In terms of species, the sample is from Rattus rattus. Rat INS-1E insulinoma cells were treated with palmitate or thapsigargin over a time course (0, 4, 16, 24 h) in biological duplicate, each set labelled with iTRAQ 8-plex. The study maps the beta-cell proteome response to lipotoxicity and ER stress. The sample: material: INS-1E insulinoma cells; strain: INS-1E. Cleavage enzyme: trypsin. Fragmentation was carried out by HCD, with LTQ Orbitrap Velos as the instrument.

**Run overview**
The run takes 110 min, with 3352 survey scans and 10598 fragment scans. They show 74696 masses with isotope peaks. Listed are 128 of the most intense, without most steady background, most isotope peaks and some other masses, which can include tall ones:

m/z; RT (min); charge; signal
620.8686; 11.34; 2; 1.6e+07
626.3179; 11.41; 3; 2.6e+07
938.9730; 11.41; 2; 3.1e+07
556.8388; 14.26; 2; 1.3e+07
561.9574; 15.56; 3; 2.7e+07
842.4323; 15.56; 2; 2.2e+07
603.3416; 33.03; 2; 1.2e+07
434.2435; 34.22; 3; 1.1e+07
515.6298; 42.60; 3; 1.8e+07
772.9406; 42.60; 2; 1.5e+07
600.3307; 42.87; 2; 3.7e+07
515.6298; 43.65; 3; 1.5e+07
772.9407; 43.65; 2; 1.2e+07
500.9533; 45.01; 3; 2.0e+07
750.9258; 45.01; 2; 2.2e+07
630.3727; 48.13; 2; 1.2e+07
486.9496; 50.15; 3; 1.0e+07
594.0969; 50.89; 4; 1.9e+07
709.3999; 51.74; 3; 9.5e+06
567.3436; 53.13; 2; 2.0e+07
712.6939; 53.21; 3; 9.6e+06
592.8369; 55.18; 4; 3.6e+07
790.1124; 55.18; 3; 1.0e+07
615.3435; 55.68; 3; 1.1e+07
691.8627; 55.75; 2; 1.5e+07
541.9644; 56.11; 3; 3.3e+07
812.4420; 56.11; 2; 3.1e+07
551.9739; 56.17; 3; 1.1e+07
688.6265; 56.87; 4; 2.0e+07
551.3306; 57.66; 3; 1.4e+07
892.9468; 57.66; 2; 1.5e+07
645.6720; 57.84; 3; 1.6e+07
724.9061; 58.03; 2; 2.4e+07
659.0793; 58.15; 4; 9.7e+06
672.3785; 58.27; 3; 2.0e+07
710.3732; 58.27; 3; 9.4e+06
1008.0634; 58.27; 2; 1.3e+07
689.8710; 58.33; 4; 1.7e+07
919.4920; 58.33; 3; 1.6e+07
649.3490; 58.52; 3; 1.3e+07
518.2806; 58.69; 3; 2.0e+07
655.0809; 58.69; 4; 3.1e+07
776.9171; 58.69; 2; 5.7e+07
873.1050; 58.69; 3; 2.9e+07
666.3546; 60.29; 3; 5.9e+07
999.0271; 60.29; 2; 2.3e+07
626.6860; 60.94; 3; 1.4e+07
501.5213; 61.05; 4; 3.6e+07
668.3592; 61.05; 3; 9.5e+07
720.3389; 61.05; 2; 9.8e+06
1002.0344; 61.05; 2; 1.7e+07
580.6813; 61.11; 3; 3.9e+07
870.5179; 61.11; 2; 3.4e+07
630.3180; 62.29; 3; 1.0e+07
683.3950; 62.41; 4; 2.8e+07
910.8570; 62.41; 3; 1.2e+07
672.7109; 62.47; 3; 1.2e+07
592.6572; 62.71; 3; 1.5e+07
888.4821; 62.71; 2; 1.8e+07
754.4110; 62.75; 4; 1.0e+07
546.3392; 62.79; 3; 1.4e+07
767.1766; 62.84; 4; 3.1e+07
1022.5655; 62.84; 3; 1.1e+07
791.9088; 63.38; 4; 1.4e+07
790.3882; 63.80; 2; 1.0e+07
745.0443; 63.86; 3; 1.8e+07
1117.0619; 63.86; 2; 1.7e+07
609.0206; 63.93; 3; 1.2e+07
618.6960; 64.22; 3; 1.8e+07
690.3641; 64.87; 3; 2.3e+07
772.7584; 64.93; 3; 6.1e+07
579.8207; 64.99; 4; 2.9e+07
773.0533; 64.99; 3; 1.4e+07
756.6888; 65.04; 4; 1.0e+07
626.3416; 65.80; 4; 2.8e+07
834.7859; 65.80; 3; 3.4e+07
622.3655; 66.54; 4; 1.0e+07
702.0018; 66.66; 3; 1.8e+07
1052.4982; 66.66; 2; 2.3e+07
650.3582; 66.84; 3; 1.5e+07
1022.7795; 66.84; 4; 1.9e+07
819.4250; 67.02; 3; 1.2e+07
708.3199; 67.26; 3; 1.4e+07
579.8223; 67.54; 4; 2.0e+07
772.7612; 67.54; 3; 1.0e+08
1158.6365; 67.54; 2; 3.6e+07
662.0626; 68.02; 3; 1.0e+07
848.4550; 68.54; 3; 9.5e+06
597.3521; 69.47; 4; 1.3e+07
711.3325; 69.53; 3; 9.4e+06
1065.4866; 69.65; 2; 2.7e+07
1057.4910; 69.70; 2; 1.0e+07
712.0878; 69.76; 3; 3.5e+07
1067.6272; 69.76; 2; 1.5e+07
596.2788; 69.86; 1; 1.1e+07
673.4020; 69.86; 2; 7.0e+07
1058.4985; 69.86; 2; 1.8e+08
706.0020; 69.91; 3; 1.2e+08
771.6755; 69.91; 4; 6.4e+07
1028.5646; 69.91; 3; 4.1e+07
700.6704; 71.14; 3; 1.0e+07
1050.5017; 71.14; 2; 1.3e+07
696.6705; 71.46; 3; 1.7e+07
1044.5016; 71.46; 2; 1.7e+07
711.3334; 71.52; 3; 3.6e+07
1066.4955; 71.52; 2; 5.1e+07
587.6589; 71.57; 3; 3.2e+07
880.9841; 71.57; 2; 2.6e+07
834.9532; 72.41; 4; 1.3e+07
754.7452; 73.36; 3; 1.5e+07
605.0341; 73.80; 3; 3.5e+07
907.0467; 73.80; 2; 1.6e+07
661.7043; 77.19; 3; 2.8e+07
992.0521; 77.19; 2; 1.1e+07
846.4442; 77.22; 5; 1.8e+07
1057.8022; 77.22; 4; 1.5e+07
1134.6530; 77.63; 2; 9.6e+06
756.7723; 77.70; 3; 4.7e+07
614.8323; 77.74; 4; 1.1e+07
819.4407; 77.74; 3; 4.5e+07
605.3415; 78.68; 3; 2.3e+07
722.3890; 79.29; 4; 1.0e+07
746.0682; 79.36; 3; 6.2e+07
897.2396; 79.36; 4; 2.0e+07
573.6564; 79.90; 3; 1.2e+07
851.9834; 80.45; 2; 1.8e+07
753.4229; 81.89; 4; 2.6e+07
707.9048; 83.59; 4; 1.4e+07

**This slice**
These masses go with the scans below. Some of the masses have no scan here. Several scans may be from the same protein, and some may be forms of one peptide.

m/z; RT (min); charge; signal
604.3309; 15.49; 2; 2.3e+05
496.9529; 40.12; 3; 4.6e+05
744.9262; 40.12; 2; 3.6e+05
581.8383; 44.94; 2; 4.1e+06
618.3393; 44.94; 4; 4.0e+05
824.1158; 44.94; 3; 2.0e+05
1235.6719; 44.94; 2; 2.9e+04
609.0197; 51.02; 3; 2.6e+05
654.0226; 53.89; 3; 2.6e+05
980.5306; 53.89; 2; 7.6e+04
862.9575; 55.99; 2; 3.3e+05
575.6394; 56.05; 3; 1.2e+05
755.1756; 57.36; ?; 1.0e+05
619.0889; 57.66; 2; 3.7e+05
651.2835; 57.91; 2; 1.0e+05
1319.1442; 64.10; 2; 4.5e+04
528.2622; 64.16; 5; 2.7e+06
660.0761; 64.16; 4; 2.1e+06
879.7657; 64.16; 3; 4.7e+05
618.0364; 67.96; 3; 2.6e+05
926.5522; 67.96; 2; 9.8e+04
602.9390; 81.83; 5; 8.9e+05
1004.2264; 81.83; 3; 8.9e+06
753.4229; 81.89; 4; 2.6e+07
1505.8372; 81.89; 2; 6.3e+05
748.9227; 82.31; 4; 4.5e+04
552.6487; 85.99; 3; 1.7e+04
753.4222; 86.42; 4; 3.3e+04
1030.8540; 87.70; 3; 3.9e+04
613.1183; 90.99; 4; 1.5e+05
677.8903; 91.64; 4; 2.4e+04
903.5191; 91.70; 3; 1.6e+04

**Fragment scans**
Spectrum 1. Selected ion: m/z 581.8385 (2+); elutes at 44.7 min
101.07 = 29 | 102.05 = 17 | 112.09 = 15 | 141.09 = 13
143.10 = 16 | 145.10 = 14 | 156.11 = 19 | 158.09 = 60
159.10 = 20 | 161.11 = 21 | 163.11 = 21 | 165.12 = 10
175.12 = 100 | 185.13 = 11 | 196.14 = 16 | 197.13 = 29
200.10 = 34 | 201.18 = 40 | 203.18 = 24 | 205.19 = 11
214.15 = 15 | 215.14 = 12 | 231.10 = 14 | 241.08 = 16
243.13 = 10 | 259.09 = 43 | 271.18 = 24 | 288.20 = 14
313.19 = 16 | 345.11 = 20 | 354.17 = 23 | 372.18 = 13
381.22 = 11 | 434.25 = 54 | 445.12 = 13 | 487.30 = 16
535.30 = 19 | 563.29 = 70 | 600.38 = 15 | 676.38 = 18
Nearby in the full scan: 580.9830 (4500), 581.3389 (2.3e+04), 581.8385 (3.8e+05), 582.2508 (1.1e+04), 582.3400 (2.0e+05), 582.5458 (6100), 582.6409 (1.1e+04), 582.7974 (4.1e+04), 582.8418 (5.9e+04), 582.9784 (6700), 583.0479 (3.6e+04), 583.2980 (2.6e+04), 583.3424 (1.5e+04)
Fragment annotation:
175.12,y1
288.20,y2
487.30,y4
600.38,y5
434.25,b1
563.29,b2
676.38,b3
158.09,y1-NH3
271.18,y2-NH3
535.30,a2
185.13,int(LA)
200.10,int(AQ)
215.14,int(EL-CO)
243.13,int(EL)
313.19,int(LAQ)
101.07,imm Q
102.05,imm E
112.09,imm R-NH3
Candidates:
* [+304.2054]-EELAQIR, probability 70%
* [+304.2054]-EELAQLR, probability 15%
Source protein: Negative regulator of ubiquitin-like proteins 1 (Nub1, A0ABK0LZ87, Rattus norvegicus)

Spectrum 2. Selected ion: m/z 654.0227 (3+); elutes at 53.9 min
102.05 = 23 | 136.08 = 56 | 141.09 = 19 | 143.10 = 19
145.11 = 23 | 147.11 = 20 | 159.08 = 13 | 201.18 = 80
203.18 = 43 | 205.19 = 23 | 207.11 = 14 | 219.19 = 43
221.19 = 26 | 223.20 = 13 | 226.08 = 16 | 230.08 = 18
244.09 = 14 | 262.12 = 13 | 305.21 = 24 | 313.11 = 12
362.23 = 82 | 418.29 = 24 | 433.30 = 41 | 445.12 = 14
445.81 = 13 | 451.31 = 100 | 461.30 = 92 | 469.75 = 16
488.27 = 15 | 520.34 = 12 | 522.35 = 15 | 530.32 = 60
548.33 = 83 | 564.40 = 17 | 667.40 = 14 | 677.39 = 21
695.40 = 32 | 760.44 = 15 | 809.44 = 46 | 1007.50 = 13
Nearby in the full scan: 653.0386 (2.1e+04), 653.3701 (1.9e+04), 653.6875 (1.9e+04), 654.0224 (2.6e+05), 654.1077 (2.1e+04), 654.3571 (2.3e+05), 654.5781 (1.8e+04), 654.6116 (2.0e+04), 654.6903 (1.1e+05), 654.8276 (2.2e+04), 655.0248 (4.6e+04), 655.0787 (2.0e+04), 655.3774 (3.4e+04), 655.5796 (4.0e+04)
Fragment annotation:
451.31,y1
564.40,y2
362.23,b1
461.30,b2
548.33,b3
695.40,b4
809.44,b5
530.32,b3-H2O
677.39,b4-H2O
1007.50,b7-H2O
433.30,a2
520.34,a3
667.40,a4
159.08,int(SA)
226.08,int(NE-H2O)
230.08,int(DN)
244.09,int(NE)
262.12,int(FN)
102.05,imm E
305.21,intact tag
Candidates:
* [+304.2054]-GVSFNESAADNLK[+304.2054], probability 99%
Source protein: Granule associated Rac and RHOG effector 1 (Garre1, A0ABK0M298, Rattus norvegicus)

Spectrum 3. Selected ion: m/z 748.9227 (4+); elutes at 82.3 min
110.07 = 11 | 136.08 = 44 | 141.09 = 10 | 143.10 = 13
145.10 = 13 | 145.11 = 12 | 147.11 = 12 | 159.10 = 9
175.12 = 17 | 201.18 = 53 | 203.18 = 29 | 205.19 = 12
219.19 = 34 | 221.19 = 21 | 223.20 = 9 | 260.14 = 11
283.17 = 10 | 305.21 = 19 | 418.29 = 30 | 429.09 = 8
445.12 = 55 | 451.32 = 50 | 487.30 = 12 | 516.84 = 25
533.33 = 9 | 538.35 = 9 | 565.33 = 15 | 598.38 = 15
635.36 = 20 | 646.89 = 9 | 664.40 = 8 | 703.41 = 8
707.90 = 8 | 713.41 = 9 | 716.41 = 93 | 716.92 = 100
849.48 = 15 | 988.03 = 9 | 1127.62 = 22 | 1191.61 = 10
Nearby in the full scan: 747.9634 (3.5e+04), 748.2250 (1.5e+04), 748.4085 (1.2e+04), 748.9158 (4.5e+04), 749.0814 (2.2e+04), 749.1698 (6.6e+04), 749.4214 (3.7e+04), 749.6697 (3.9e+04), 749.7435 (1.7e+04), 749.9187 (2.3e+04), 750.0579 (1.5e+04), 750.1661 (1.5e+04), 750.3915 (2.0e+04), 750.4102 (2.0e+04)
Fragment annotation: no assignments
Candidates: no peptide assigned

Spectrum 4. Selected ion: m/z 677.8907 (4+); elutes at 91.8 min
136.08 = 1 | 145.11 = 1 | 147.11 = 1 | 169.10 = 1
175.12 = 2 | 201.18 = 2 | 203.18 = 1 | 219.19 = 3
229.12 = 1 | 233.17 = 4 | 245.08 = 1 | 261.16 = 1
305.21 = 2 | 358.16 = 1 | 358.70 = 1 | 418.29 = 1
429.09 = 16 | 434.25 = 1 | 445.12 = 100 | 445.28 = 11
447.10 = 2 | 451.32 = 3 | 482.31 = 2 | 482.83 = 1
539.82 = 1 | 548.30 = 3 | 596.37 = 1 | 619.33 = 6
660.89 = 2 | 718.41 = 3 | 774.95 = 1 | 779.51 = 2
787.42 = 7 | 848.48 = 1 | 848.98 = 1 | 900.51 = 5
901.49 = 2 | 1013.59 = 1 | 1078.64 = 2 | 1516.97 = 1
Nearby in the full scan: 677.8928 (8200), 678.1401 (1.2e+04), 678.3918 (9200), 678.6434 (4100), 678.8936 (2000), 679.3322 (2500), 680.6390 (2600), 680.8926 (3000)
Fragment annotation:
175.12,y1
779.51,y4
482.31,y6^2+
1078.64,y7
539.82,y7^2+
596.37,y8^2+
660.89,y9^2+
718.41,y10^2+
774.95,y11^2+
848.48,y12^2+
434.25,b1
548.30,b2
619.33,b3
787.42,b5
900.51,b6
1013.59,b7
358.16,int(IDE)
445.28,int(AIIF)
305.21,intact tag
848.98,y12^2+ M+1
Candidates:
* [+304.2054]-ENAPAIIFIDEIDAIATK[+304.2054]R, probability 99%
Source protein: 26S proteasome regulatory subunit 6B (Psmc4, Q63570, Rattus norvegicus)

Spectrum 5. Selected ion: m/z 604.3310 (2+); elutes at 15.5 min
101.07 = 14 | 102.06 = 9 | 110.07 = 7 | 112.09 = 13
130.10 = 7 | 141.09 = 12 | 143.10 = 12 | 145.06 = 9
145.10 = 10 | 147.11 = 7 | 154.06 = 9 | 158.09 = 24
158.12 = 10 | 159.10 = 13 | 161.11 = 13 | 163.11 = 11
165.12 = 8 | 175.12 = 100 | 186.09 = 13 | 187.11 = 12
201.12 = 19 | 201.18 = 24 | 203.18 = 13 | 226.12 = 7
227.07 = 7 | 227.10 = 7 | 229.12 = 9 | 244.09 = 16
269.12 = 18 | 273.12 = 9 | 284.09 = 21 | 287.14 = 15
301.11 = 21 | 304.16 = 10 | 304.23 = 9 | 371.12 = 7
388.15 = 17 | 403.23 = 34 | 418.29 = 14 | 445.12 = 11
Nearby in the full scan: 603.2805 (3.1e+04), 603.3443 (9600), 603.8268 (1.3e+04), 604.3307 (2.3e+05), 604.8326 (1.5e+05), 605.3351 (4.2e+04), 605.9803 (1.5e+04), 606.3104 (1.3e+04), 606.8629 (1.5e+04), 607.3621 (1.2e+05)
Fragment annotation:
175.12,y1
304.16,y2
403.23,y3
418.29,b1
158.09,y1-NH3
287.14,y2-NH3
273.12,int(SGQ)
301.11,int(GQD)
388.15,int(SGQD)
101.07,imm Q
102.06,imm E
112.09,imm R-NH3
Candidates:
* [+304.2054]-LSGQDVER, probability 99%
Source protein: 2-oxoglutarate dehydrogenase complex component E1 (Ogdh, Q5XI78, Rattus norvegicus) (or a close relative)

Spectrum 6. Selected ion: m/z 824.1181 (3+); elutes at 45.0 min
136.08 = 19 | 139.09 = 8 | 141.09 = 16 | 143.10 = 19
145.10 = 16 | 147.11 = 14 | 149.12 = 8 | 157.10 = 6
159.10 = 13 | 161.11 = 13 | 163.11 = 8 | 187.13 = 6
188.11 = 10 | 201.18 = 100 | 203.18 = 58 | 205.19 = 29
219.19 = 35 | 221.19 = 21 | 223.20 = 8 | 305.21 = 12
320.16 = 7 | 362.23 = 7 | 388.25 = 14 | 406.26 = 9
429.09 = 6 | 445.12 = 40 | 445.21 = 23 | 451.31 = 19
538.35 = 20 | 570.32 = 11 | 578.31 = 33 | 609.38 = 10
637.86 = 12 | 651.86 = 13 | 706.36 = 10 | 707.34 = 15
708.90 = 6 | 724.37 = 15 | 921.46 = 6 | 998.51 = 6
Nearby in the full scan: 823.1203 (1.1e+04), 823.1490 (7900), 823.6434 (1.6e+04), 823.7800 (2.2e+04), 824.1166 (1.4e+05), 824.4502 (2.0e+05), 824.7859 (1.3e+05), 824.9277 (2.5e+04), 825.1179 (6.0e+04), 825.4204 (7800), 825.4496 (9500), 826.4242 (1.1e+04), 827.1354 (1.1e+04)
Fragment annotation:
451.31,y1
538.35,y2
609.38,y3
406.26,b1
578.31,b3
707.34,b4
570.32,b5^2+
651.86,b6^2+
136.08,imm Y
305.21,intact tag
Candidates:
* [+304.2054]-TGDEK[+304.2054]YIEESTASK[+304.2054], probability 99%
Source protein: Mitochondrial proton/calcium exchanger protein (Letm1, Q5XIN6, Rattus norvegicus)

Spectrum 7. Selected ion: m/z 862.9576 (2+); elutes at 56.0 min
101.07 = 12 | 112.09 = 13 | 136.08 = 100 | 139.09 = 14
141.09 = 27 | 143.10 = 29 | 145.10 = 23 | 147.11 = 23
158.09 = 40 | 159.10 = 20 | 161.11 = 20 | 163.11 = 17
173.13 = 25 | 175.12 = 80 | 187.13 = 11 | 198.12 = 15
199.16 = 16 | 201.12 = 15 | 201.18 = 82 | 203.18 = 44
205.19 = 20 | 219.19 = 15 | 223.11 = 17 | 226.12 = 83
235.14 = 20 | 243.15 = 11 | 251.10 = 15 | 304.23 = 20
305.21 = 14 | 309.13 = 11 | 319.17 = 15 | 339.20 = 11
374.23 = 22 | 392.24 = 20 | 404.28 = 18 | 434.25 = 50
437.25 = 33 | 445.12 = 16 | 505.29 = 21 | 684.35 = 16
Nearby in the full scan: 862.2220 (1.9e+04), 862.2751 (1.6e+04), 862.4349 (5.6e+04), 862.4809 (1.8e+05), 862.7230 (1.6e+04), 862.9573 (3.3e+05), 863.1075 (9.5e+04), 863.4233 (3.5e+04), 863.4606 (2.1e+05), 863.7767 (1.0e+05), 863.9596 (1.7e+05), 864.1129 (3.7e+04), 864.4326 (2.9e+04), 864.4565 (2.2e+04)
Fragment annotation:
175.12,y1
319.17,y3
434.25,b1
505.29,b2
158.09,y1-NH3
339.20,int(PQI)
101.07,imm Q
112.09,imm R-NH3
136.08,imm Y
305.21,intact tag
Candidates:
* [+304.2054]-EAYAPQISLEGSR, probability 90%
Source protein: Granule associated Rac and RHOG effector 1 (Garre1, A0ABK0M298, Rattus norvegicus)

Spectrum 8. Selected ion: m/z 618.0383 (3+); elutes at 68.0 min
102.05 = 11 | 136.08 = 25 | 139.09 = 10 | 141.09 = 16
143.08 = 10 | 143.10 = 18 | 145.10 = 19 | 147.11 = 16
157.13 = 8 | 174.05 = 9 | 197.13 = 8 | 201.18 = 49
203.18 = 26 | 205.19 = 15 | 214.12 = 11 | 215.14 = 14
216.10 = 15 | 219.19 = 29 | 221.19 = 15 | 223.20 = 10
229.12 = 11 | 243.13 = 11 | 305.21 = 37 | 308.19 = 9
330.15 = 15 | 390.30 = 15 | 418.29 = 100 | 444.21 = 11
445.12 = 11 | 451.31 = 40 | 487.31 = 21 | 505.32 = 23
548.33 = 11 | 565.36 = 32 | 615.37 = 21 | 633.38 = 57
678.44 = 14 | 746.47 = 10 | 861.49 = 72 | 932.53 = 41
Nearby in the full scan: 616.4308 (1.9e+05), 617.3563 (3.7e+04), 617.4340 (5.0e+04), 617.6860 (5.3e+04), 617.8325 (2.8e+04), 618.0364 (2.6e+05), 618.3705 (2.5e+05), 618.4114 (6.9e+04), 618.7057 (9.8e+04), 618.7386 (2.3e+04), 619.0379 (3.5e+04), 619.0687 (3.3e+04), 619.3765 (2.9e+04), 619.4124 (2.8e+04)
Fragment annotation:
451.31,y1
565.36,y2
678.44,y3
418.29,b1
505.32,b2
633.38,b3
746.47,b4
861.49,b5
932.53,b6
548.33,y2-NH3
487.31,b2-H2O
615.37,b3-H2O
390.30,a1
215.14,int(LE-CO)
216.10,int(SQ)
229.12,int(LD)
243.13,int(LE)
444.21,int(SQLD)
102.05,imm E
305.21,intact tag
Candidates:
* [+304.2054]-ISQLDALELNK[+304.2054], probability 99%
Source protein: Peroxisome biogenesis factor 2 (Pex2, P24392, Rattus norvegicus)

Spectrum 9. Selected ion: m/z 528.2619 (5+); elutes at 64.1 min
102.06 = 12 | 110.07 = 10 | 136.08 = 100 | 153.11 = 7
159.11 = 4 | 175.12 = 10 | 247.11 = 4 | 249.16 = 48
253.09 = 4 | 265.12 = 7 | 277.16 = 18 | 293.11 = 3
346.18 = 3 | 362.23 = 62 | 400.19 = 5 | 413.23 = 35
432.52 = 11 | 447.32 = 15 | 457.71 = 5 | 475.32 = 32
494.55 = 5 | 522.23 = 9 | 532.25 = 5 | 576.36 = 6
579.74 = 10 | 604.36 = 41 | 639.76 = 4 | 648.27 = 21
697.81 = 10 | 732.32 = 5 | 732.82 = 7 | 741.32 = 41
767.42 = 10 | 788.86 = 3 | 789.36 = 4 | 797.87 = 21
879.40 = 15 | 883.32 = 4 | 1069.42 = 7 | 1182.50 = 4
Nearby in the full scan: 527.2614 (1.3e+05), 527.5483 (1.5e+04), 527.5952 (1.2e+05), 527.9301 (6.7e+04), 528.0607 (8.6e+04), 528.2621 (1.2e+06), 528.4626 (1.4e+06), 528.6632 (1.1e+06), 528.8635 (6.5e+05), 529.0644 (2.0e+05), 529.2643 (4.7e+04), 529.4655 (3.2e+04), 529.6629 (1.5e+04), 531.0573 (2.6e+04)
Fragment annotation:
175.12,y1
413.23,y3
400.19,y6^2+
457.71,y7^2+
522.23,y8^2+
579.74,y9^2+
648.27,y10^2+
432.52,y10^3+
697.81,y11^2+
741.32,y12^2+
494.55,y12^3+
797.87,y13^2+
532.25,y13^3+
879.40,y14^2+
362.23,b1
475.32,b2
604.36,b3
767.42,b4
639.76,y10-NH3^2+
732.32,y12-H2O^2+
732.82,y12-NH3^2+
788.86,y13-H2O^2+
789.36,y13-NH3^2+
447.32,a2
576.36,a3
249.16,int(YL-CO)
253.09,int(HD)
265.12,int(EY-CO)
277.16,int(YL)
293.11,int(EY)
102.06,imm E
110.07,imm H
136.08,imm Y
Candidates:
* [+304.2054]-GLEYLYLSVHDEDRDDHTR, probability 99%
Source protein: Cytoplasmic dynein 1 light intermediate chain 2 (Dync1li2, Q62698, Rattus norvegicus)

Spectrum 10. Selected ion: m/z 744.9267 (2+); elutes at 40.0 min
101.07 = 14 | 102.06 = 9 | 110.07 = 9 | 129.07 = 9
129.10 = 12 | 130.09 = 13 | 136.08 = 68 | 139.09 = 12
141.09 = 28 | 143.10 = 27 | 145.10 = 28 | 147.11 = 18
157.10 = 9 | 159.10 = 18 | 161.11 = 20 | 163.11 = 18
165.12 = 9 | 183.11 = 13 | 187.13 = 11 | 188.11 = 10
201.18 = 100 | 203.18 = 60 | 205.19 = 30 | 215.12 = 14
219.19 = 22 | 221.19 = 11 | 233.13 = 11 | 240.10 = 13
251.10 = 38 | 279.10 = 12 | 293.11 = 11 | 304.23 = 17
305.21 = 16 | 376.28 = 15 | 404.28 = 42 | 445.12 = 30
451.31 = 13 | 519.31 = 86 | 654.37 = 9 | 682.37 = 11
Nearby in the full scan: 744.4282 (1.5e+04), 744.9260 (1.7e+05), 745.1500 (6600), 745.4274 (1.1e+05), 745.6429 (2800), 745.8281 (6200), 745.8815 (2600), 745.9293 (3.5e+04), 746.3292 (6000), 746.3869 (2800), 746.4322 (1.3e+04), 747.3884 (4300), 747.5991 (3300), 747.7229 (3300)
Fragment annotation:
451.31,y1
404.28,b1
519.31,b2
682.37,b3
376.28,a1
654.37,a3
101.07,imm Q
102.06,imm E
136.08,imm Y
305.21,intact tag
Candidates:
* [+304.2054]-VDYEQVK[+304.2054], probability 98%
Source protein: non-specific serine/threonine protein kinase (Mapkapk2, Q80ZF4, Rattus norvegicus)

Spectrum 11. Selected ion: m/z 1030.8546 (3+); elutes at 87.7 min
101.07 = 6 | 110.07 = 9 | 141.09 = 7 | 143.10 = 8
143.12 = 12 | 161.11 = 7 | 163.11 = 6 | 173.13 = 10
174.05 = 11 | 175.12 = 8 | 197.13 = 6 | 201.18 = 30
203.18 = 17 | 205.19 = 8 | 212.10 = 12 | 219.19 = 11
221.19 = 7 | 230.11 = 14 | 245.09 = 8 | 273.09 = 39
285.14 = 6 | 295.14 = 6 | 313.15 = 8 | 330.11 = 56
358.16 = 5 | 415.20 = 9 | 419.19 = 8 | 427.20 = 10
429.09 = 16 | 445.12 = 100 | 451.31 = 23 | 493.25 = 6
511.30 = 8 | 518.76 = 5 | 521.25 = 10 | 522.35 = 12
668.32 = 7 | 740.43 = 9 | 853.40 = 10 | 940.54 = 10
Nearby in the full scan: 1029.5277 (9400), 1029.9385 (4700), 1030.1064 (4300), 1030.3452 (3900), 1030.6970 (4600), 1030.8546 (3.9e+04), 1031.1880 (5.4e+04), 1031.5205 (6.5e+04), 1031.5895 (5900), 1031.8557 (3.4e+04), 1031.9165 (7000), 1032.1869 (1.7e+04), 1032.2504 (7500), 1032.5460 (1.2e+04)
Fragment annotation: no assignments
Candidates: unidentified

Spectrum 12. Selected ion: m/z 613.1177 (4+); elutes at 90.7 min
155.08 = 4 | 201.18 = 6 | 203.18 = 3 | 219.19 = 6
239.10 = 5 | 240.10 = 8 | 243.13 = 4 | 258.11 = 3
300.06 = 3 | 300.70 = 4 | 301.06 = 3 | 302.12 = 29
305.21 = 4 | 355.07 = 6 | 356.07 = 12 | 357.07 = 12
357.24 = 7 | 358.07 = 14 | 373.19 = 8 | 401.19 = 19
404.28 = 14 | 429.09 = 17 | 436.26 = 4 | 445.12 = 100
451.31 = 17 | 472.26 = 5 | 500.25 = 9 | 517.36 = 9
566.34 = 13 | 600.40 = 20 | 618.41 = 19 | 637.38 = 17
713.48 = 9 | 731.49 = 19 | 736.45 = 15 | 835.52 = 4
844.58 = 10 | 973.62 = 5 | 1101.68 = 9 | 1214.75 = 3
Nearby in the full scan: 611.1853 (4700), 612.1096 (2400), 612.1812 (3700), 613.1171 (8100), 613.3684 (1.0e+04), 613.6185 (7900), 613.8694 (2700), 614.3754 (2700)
Fragment annotation:
451.31,y1
566.34,y2
637.38,y3
736.45,y4
835.52,y5
404.28,b1
517.36,b2
618.41,b3
731.49,b4
844.58,b5
973.62,b6
1101.68,b7
1214.75,b8
600.40,b3-H2O
713.48,b4-H2O
302.12,int(PGM[+15.9949])
401.19,int(PGM[+15.9949]V)
500.25,int(PGM[+15.9949]VV)
305.21,intact tag
Candidates:
* [+304.2054]-VLTILEQIPGM[+15.9949]VVVADK[+304.2054], probability 98%
Source protein: Putative phospholipase B-like 2 (Plbd2, Q4QQW8, Rattus norvegicus)

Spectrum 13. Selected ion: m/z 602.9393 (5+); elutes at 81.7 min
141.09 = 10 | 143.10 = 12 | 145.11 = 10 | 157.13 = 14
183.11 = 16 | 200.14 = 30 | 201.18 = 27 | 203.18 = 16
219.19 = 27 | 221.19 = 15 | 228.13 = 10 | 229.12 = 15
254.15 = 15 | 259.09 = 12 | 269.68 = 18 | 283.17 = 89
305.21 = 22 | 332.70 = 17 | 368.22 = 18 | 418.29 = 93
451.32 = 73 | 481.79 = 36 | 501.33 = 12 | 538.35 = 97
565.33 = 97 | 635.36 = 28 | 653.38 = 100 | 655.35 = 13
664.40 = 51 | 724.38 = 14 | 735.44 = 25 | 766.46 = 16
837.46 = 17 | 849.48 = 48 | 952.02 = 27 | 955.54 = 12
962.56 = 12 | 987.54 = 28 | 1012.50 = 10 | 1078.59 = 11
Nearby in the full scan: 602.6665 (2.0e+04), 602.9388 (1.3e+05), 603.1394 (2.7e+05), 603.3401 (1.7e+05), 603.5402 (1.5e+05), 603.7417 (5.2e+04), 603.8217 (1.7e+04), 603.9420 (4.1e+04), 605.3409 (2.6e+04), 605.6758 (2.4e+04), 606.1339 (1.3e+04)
Fragment annotation:
451.32,y1
538.35,y2
269.68,y2^2+
653.38,y3
766.46,y4
418.29,b1
565.33,b2
664.40,b3
735.44,b4
849.48,b5
962.56,b6
952.02,b14^2+
987.54,b15^2+
635.36,y3-H2O
501.33,b2-CH4SO
1078.59,b17-H2O^2+
200.14,int(NI-CO)
228.13,int(NI)
229.12,int(EV)
259.09,int(EE)
305.21,intact tag
Candidates:
* [+304.2054]-IM[+15.9949]VANIEEVLQRGEALSALDSK[+304.2054], probability 99%
Source protein: Vesicle-trafficking protein SEC22b (Sec22b, Q4KM74, Rattus norvegicus)

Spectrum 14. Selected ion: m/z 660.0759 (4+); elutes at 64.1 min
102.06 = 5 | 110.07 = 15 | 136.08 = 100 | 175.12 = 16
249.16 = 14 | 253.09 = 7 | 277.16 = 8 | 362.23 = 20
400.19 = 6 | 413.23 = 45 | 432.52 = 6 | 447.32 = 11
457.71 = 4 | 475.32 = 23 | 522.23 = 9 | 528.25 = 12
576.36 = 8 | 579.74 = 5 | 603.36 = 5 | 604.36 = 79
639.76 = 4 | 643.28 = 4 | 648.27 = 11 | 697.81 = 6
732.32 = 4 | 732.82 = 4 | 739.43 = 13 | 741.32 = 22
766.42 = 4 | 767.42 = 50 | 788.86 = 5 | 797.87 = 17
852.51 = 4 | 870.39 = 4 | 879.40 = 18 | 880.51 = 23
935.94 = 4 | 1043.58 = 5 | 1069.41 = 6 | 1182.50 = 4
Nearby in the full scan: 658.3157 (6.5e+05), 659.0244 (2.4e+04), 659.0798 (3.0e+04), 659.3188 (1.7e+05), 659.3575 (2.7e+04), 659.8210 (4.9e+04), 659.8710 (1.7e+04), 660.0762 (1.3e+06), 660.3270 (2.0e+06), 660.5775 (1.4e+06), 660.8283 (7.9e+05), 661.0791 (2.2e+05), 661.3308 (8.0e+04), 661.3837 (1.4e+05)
The same neutral mass as scan 9, in a different charge state and at about the same time. The peaks in common include that scan's y8^2+, y9^2+, y10^2+, y10^3+, y11^2+, y12^2+, y13^2+ and y14^2+.
Fragment annotation:
175.12,y1
413.23,y3
528.25,y4
643.28,y5
400.19,y6^2+
457.71,y7^2+
522.23,y8^2+
579.74,y9^2+
648.27,y10^2+
432.52,y10^3+
697.81,y11^2+
741.32,y12^2+
797.87,y13^2+
879.40,y14^2+
935.94,y15^2+
362.23,b1
475.32,b2
604.36,b3
767.42,b4
880.51,b5
1043.58,b6
639.76,y10-NH3^2+
732.32,y12-H2O^2+
732.82,y12-NH3^2+
788.86,y13-H2O^2+
870.39,y14-H2O^2+
447.32,a2
576.36,a3
739.43,a4
852.51,a5
249.16,int(YL-CO)
253.09,int(HD)
277.16,int(YL)
102.06,imm E
110.07,imm H
136.08,imm Y
Candidates:
* [+304.2054]-GLEYLYLSVHDEDRDDHTR, probability 99%
Source protein: Cytoplasmic dynein 1 light intermediate chain 2 (Dync1li2, Q62698, Rattus norvegicus)

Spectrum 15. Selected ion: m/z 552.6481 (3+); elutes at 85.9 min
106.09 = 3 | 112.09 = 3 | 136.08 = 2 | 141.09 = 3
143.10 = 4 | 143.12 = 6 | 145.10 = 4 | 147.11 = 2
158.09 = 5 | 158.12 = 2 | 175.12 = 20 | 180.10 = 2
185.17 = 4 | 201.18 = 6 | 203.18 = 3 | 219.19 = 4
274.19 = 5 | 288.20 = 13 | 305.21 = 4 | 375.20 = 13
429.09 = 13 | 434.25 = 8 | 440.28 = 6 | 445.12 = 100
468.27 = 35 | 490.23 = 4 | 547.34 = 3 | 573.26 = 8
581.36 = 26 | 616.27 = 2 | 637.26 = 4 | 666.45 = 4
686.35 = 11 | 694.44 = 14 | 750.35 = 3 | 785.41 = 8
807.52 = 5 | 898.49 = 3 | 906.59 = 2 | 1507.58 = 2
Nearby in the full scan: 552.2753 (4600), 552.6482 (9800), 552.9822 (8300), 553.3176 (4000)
Fragment annotation:
175.12,y1
375.20,y3
490.23,y4
637.26,y5
750.35,y6
468.27,b1
581.36,b2
694.44,b3
807.52,b4
906.59,b5
158.09,y1-NH3
573.26,y5-CH4SO
686.35,y6-CH4SO
785.41,y7-CH4SO
898.49,y8-CH4SO
440.28,a1
666.45,a3
112.09,imm R-NH3
136.08,imm Y
305.21,intact tag
Candidates:
* [+304.2054]-YLLLVLM[+15.9949]DAER, probability 99%
Source protein: Signal recognition particle subunit SRP68 (Srp68, A0A8I6G2B2, Rattus norvegicus)

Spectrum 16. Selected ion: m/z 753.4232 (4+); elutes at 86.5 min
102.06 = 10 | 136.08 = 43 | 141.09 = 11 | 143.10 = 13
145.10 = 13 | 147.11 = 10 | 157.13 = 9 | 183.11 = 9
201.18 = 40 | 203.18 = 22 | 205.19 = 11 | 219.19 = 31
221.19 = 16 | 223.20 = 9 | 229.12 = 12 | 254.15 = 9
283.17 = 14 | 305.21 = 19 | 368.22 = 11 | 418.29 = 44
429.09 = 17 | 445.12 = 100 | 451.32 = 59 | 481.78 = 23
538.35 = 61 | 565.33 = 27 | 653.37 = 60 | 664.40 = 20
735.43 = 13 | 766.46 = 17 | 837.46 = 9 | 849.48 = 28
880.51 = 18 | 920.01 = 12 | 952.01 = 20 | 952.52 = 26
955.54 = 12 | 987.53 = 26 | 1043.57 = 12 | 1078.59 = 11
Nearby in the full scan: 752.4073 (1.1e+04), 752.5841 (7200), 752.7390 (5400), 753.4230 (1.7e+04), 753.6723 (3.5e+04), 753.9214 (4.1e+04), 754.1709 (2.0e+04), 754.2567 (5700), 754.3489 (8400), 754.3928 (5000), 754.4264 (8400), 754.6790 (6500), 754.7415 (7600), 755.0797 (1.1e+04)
The same neutral mass as scan 13, at another charge, but 5 min later. The peaks in common include scan 13's b4, b5, b14^2+, b15^2+, y1, y2, y3 and y4.
Fragment annotation:
451.32,y1
538.35,y2
653.37,y3
766.46,y4
418.29,b1
565.33,b2
664.40,b3
735.43,b4
849.48,b5
952.01,b14^2+
987.53,b15^2+
837.46,y13-H2O^2+
1078.59,b17-H2O^2+
229.12,int(EV)
102.06,imm E
305.21,intact tag
952.52,b14^2+ M+1
Candidates:
* [+304.2054]-IM[+15.9949]VANIEEVLQRGEALSALDSK[+304.2054], probability 99%
Source protein: Vesicle-trafficking protein SEC22b (Sec22b, Q4KM74, Rattus norvegicus)

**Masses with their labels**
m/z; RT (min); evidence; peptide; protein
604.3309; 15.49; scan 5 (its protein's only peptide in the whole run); [+304.2054]-LSGQDVER; Ogdh (or a close relative) (rests on one peptide)
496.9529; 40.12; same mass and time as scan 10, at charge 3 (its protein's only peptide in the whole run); [+304.2054]-VDYEQVK[+304.2054]; Mapkapk2 (rests on one peptide)
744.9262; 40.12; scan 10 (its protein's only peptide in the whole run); [+304.2054]-VDYEQVK[+304.2054]; Mapkapk2 (rests on one peptide)
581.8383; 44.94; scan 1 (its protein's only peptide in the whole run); [+304.2054]-EELAQIR (I or L uncertain); Nub1 (rests on one peptide)
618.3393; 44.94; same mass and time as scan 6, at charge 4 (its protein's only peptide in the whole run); [+304.2054]-TGDEK[+304.2054]YIEESTASK[+304.2054]; Letm1 (rests on one peptide)
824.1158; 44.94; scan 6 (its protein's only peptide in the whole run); [+304.2054]-TGDEK[+304.2054]YIEESTASK[+304.2054]; Letm1 (rests on one peptide)
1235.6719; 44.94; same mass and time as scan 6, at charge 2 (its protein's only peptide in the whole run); [+304.2054]-TGDEK[+304.2054]YIEESTASK[+304.2054]; Letm1 (rests on one peptide)
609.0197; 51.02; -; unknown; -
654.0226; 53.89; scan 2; [+304.2054]-GVSFNESAADNLK[+304.2054]; Garre1
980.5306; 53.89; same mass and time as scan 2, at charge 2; [+304.2054]-GVSFNESAADNLK[+304.2054]; Garre1
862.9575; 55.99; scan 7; [+304.2054]-EAYAPQISLEGSR; Garre1
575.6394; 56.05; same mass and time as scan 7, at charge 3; [+304.2054]-EAYAPQISLEGSR; Garre1
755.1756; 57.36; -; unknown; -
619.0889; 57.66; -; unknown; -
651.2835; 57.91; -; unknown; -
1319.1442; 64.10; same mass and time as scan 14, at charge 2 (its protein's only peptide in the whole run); [+304.2054]-GLEYLYLSVHDEDRDDHTR; Dync1li2 (rests on one peptide)
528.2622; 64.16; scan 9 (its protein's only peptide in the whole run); [+304.2054]-GLEYLYLSVHDEDRDDHTR; Dync1li2 (rests on one peptide)
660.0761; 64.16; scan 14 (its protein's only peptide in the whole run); [+304.2054]-GLEYLYLSVHDEDRDDHTR; Dync1li2 (rests on one peptide)
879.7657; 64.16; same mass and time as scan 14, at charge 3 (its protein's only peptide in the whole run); [+304.2054]-GLEYLYLSVHDEDRDDHTR; Dync1li2 (rests on one peptide)
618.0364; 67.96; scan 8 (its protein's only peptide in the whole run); [+304.2054]-ISQLDALELNK[+304.2054]; Pex2 (rests on one peptide)
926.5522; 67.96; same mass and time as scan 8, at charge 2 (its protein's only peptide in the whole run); [+304.2054]-ISQLDALELNK[+304.2054]; Pex2 (rests on one peptide)
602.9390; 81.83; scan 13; [+304.2054]-IM[+15.9949]VANIEEVLQRGEALSALDSK[+304.2054]; Sec22b
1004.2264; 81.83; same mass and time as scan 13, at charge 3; [+304.2054]-IM[+15.9949]VANIEEVLQRGEALSALDSK[+304.2054]; Sec22b
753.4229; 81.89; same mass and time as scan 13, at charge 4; [+304.2054]-IM[+15.9949]VANIEEVLQRGEALSALDSK[+304.2054]; Sec22b
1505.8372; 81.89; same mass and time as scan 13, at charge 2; [+304.2054]-IM[+15.9949]VANIEEVLQRGEALSALDSK[+304.2054]; Sec22b
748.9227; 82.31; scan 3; unknown; -
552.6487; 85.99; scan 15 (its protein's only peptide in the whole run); [+304.2054]-YLLLVLM[+15.9949]DAER; Srp68 (rests on one peptide)
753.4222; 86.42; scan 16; [+304.2054]-IM[+15.9949]VANIEEVLQRGEALSALDSK[+304.2054]; Sec22b
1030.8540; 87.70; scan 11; unknown; -
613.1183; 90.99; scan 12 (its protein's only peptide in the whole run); [+304.2054]-VLTILEQIPGM[+15.9949]VVVADK[+304.2054]; Plbd2 (rests on one peptide)
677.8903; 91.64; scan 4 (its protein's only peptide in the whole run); [+304.2054]-ENAPAIIFIDEIDAIATK[+304.2054]R; Psmc4 (rests on one peptide)
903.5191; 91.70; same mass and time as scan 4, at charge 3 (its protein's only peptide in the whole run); [+304.2054]-ENAPAIIFIDEIDAIATK[+304.2054]R; Psmc4 (rests on one peptide)

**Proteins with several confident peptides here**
- Scans 2 and 7: 2 peptides of Granule associated Rac and RHOG effector 1 (Garre1, A0ABK0M298, Rattus norvegicus). These scans cover residues 350-362 and 430-442 of its 1075 residues.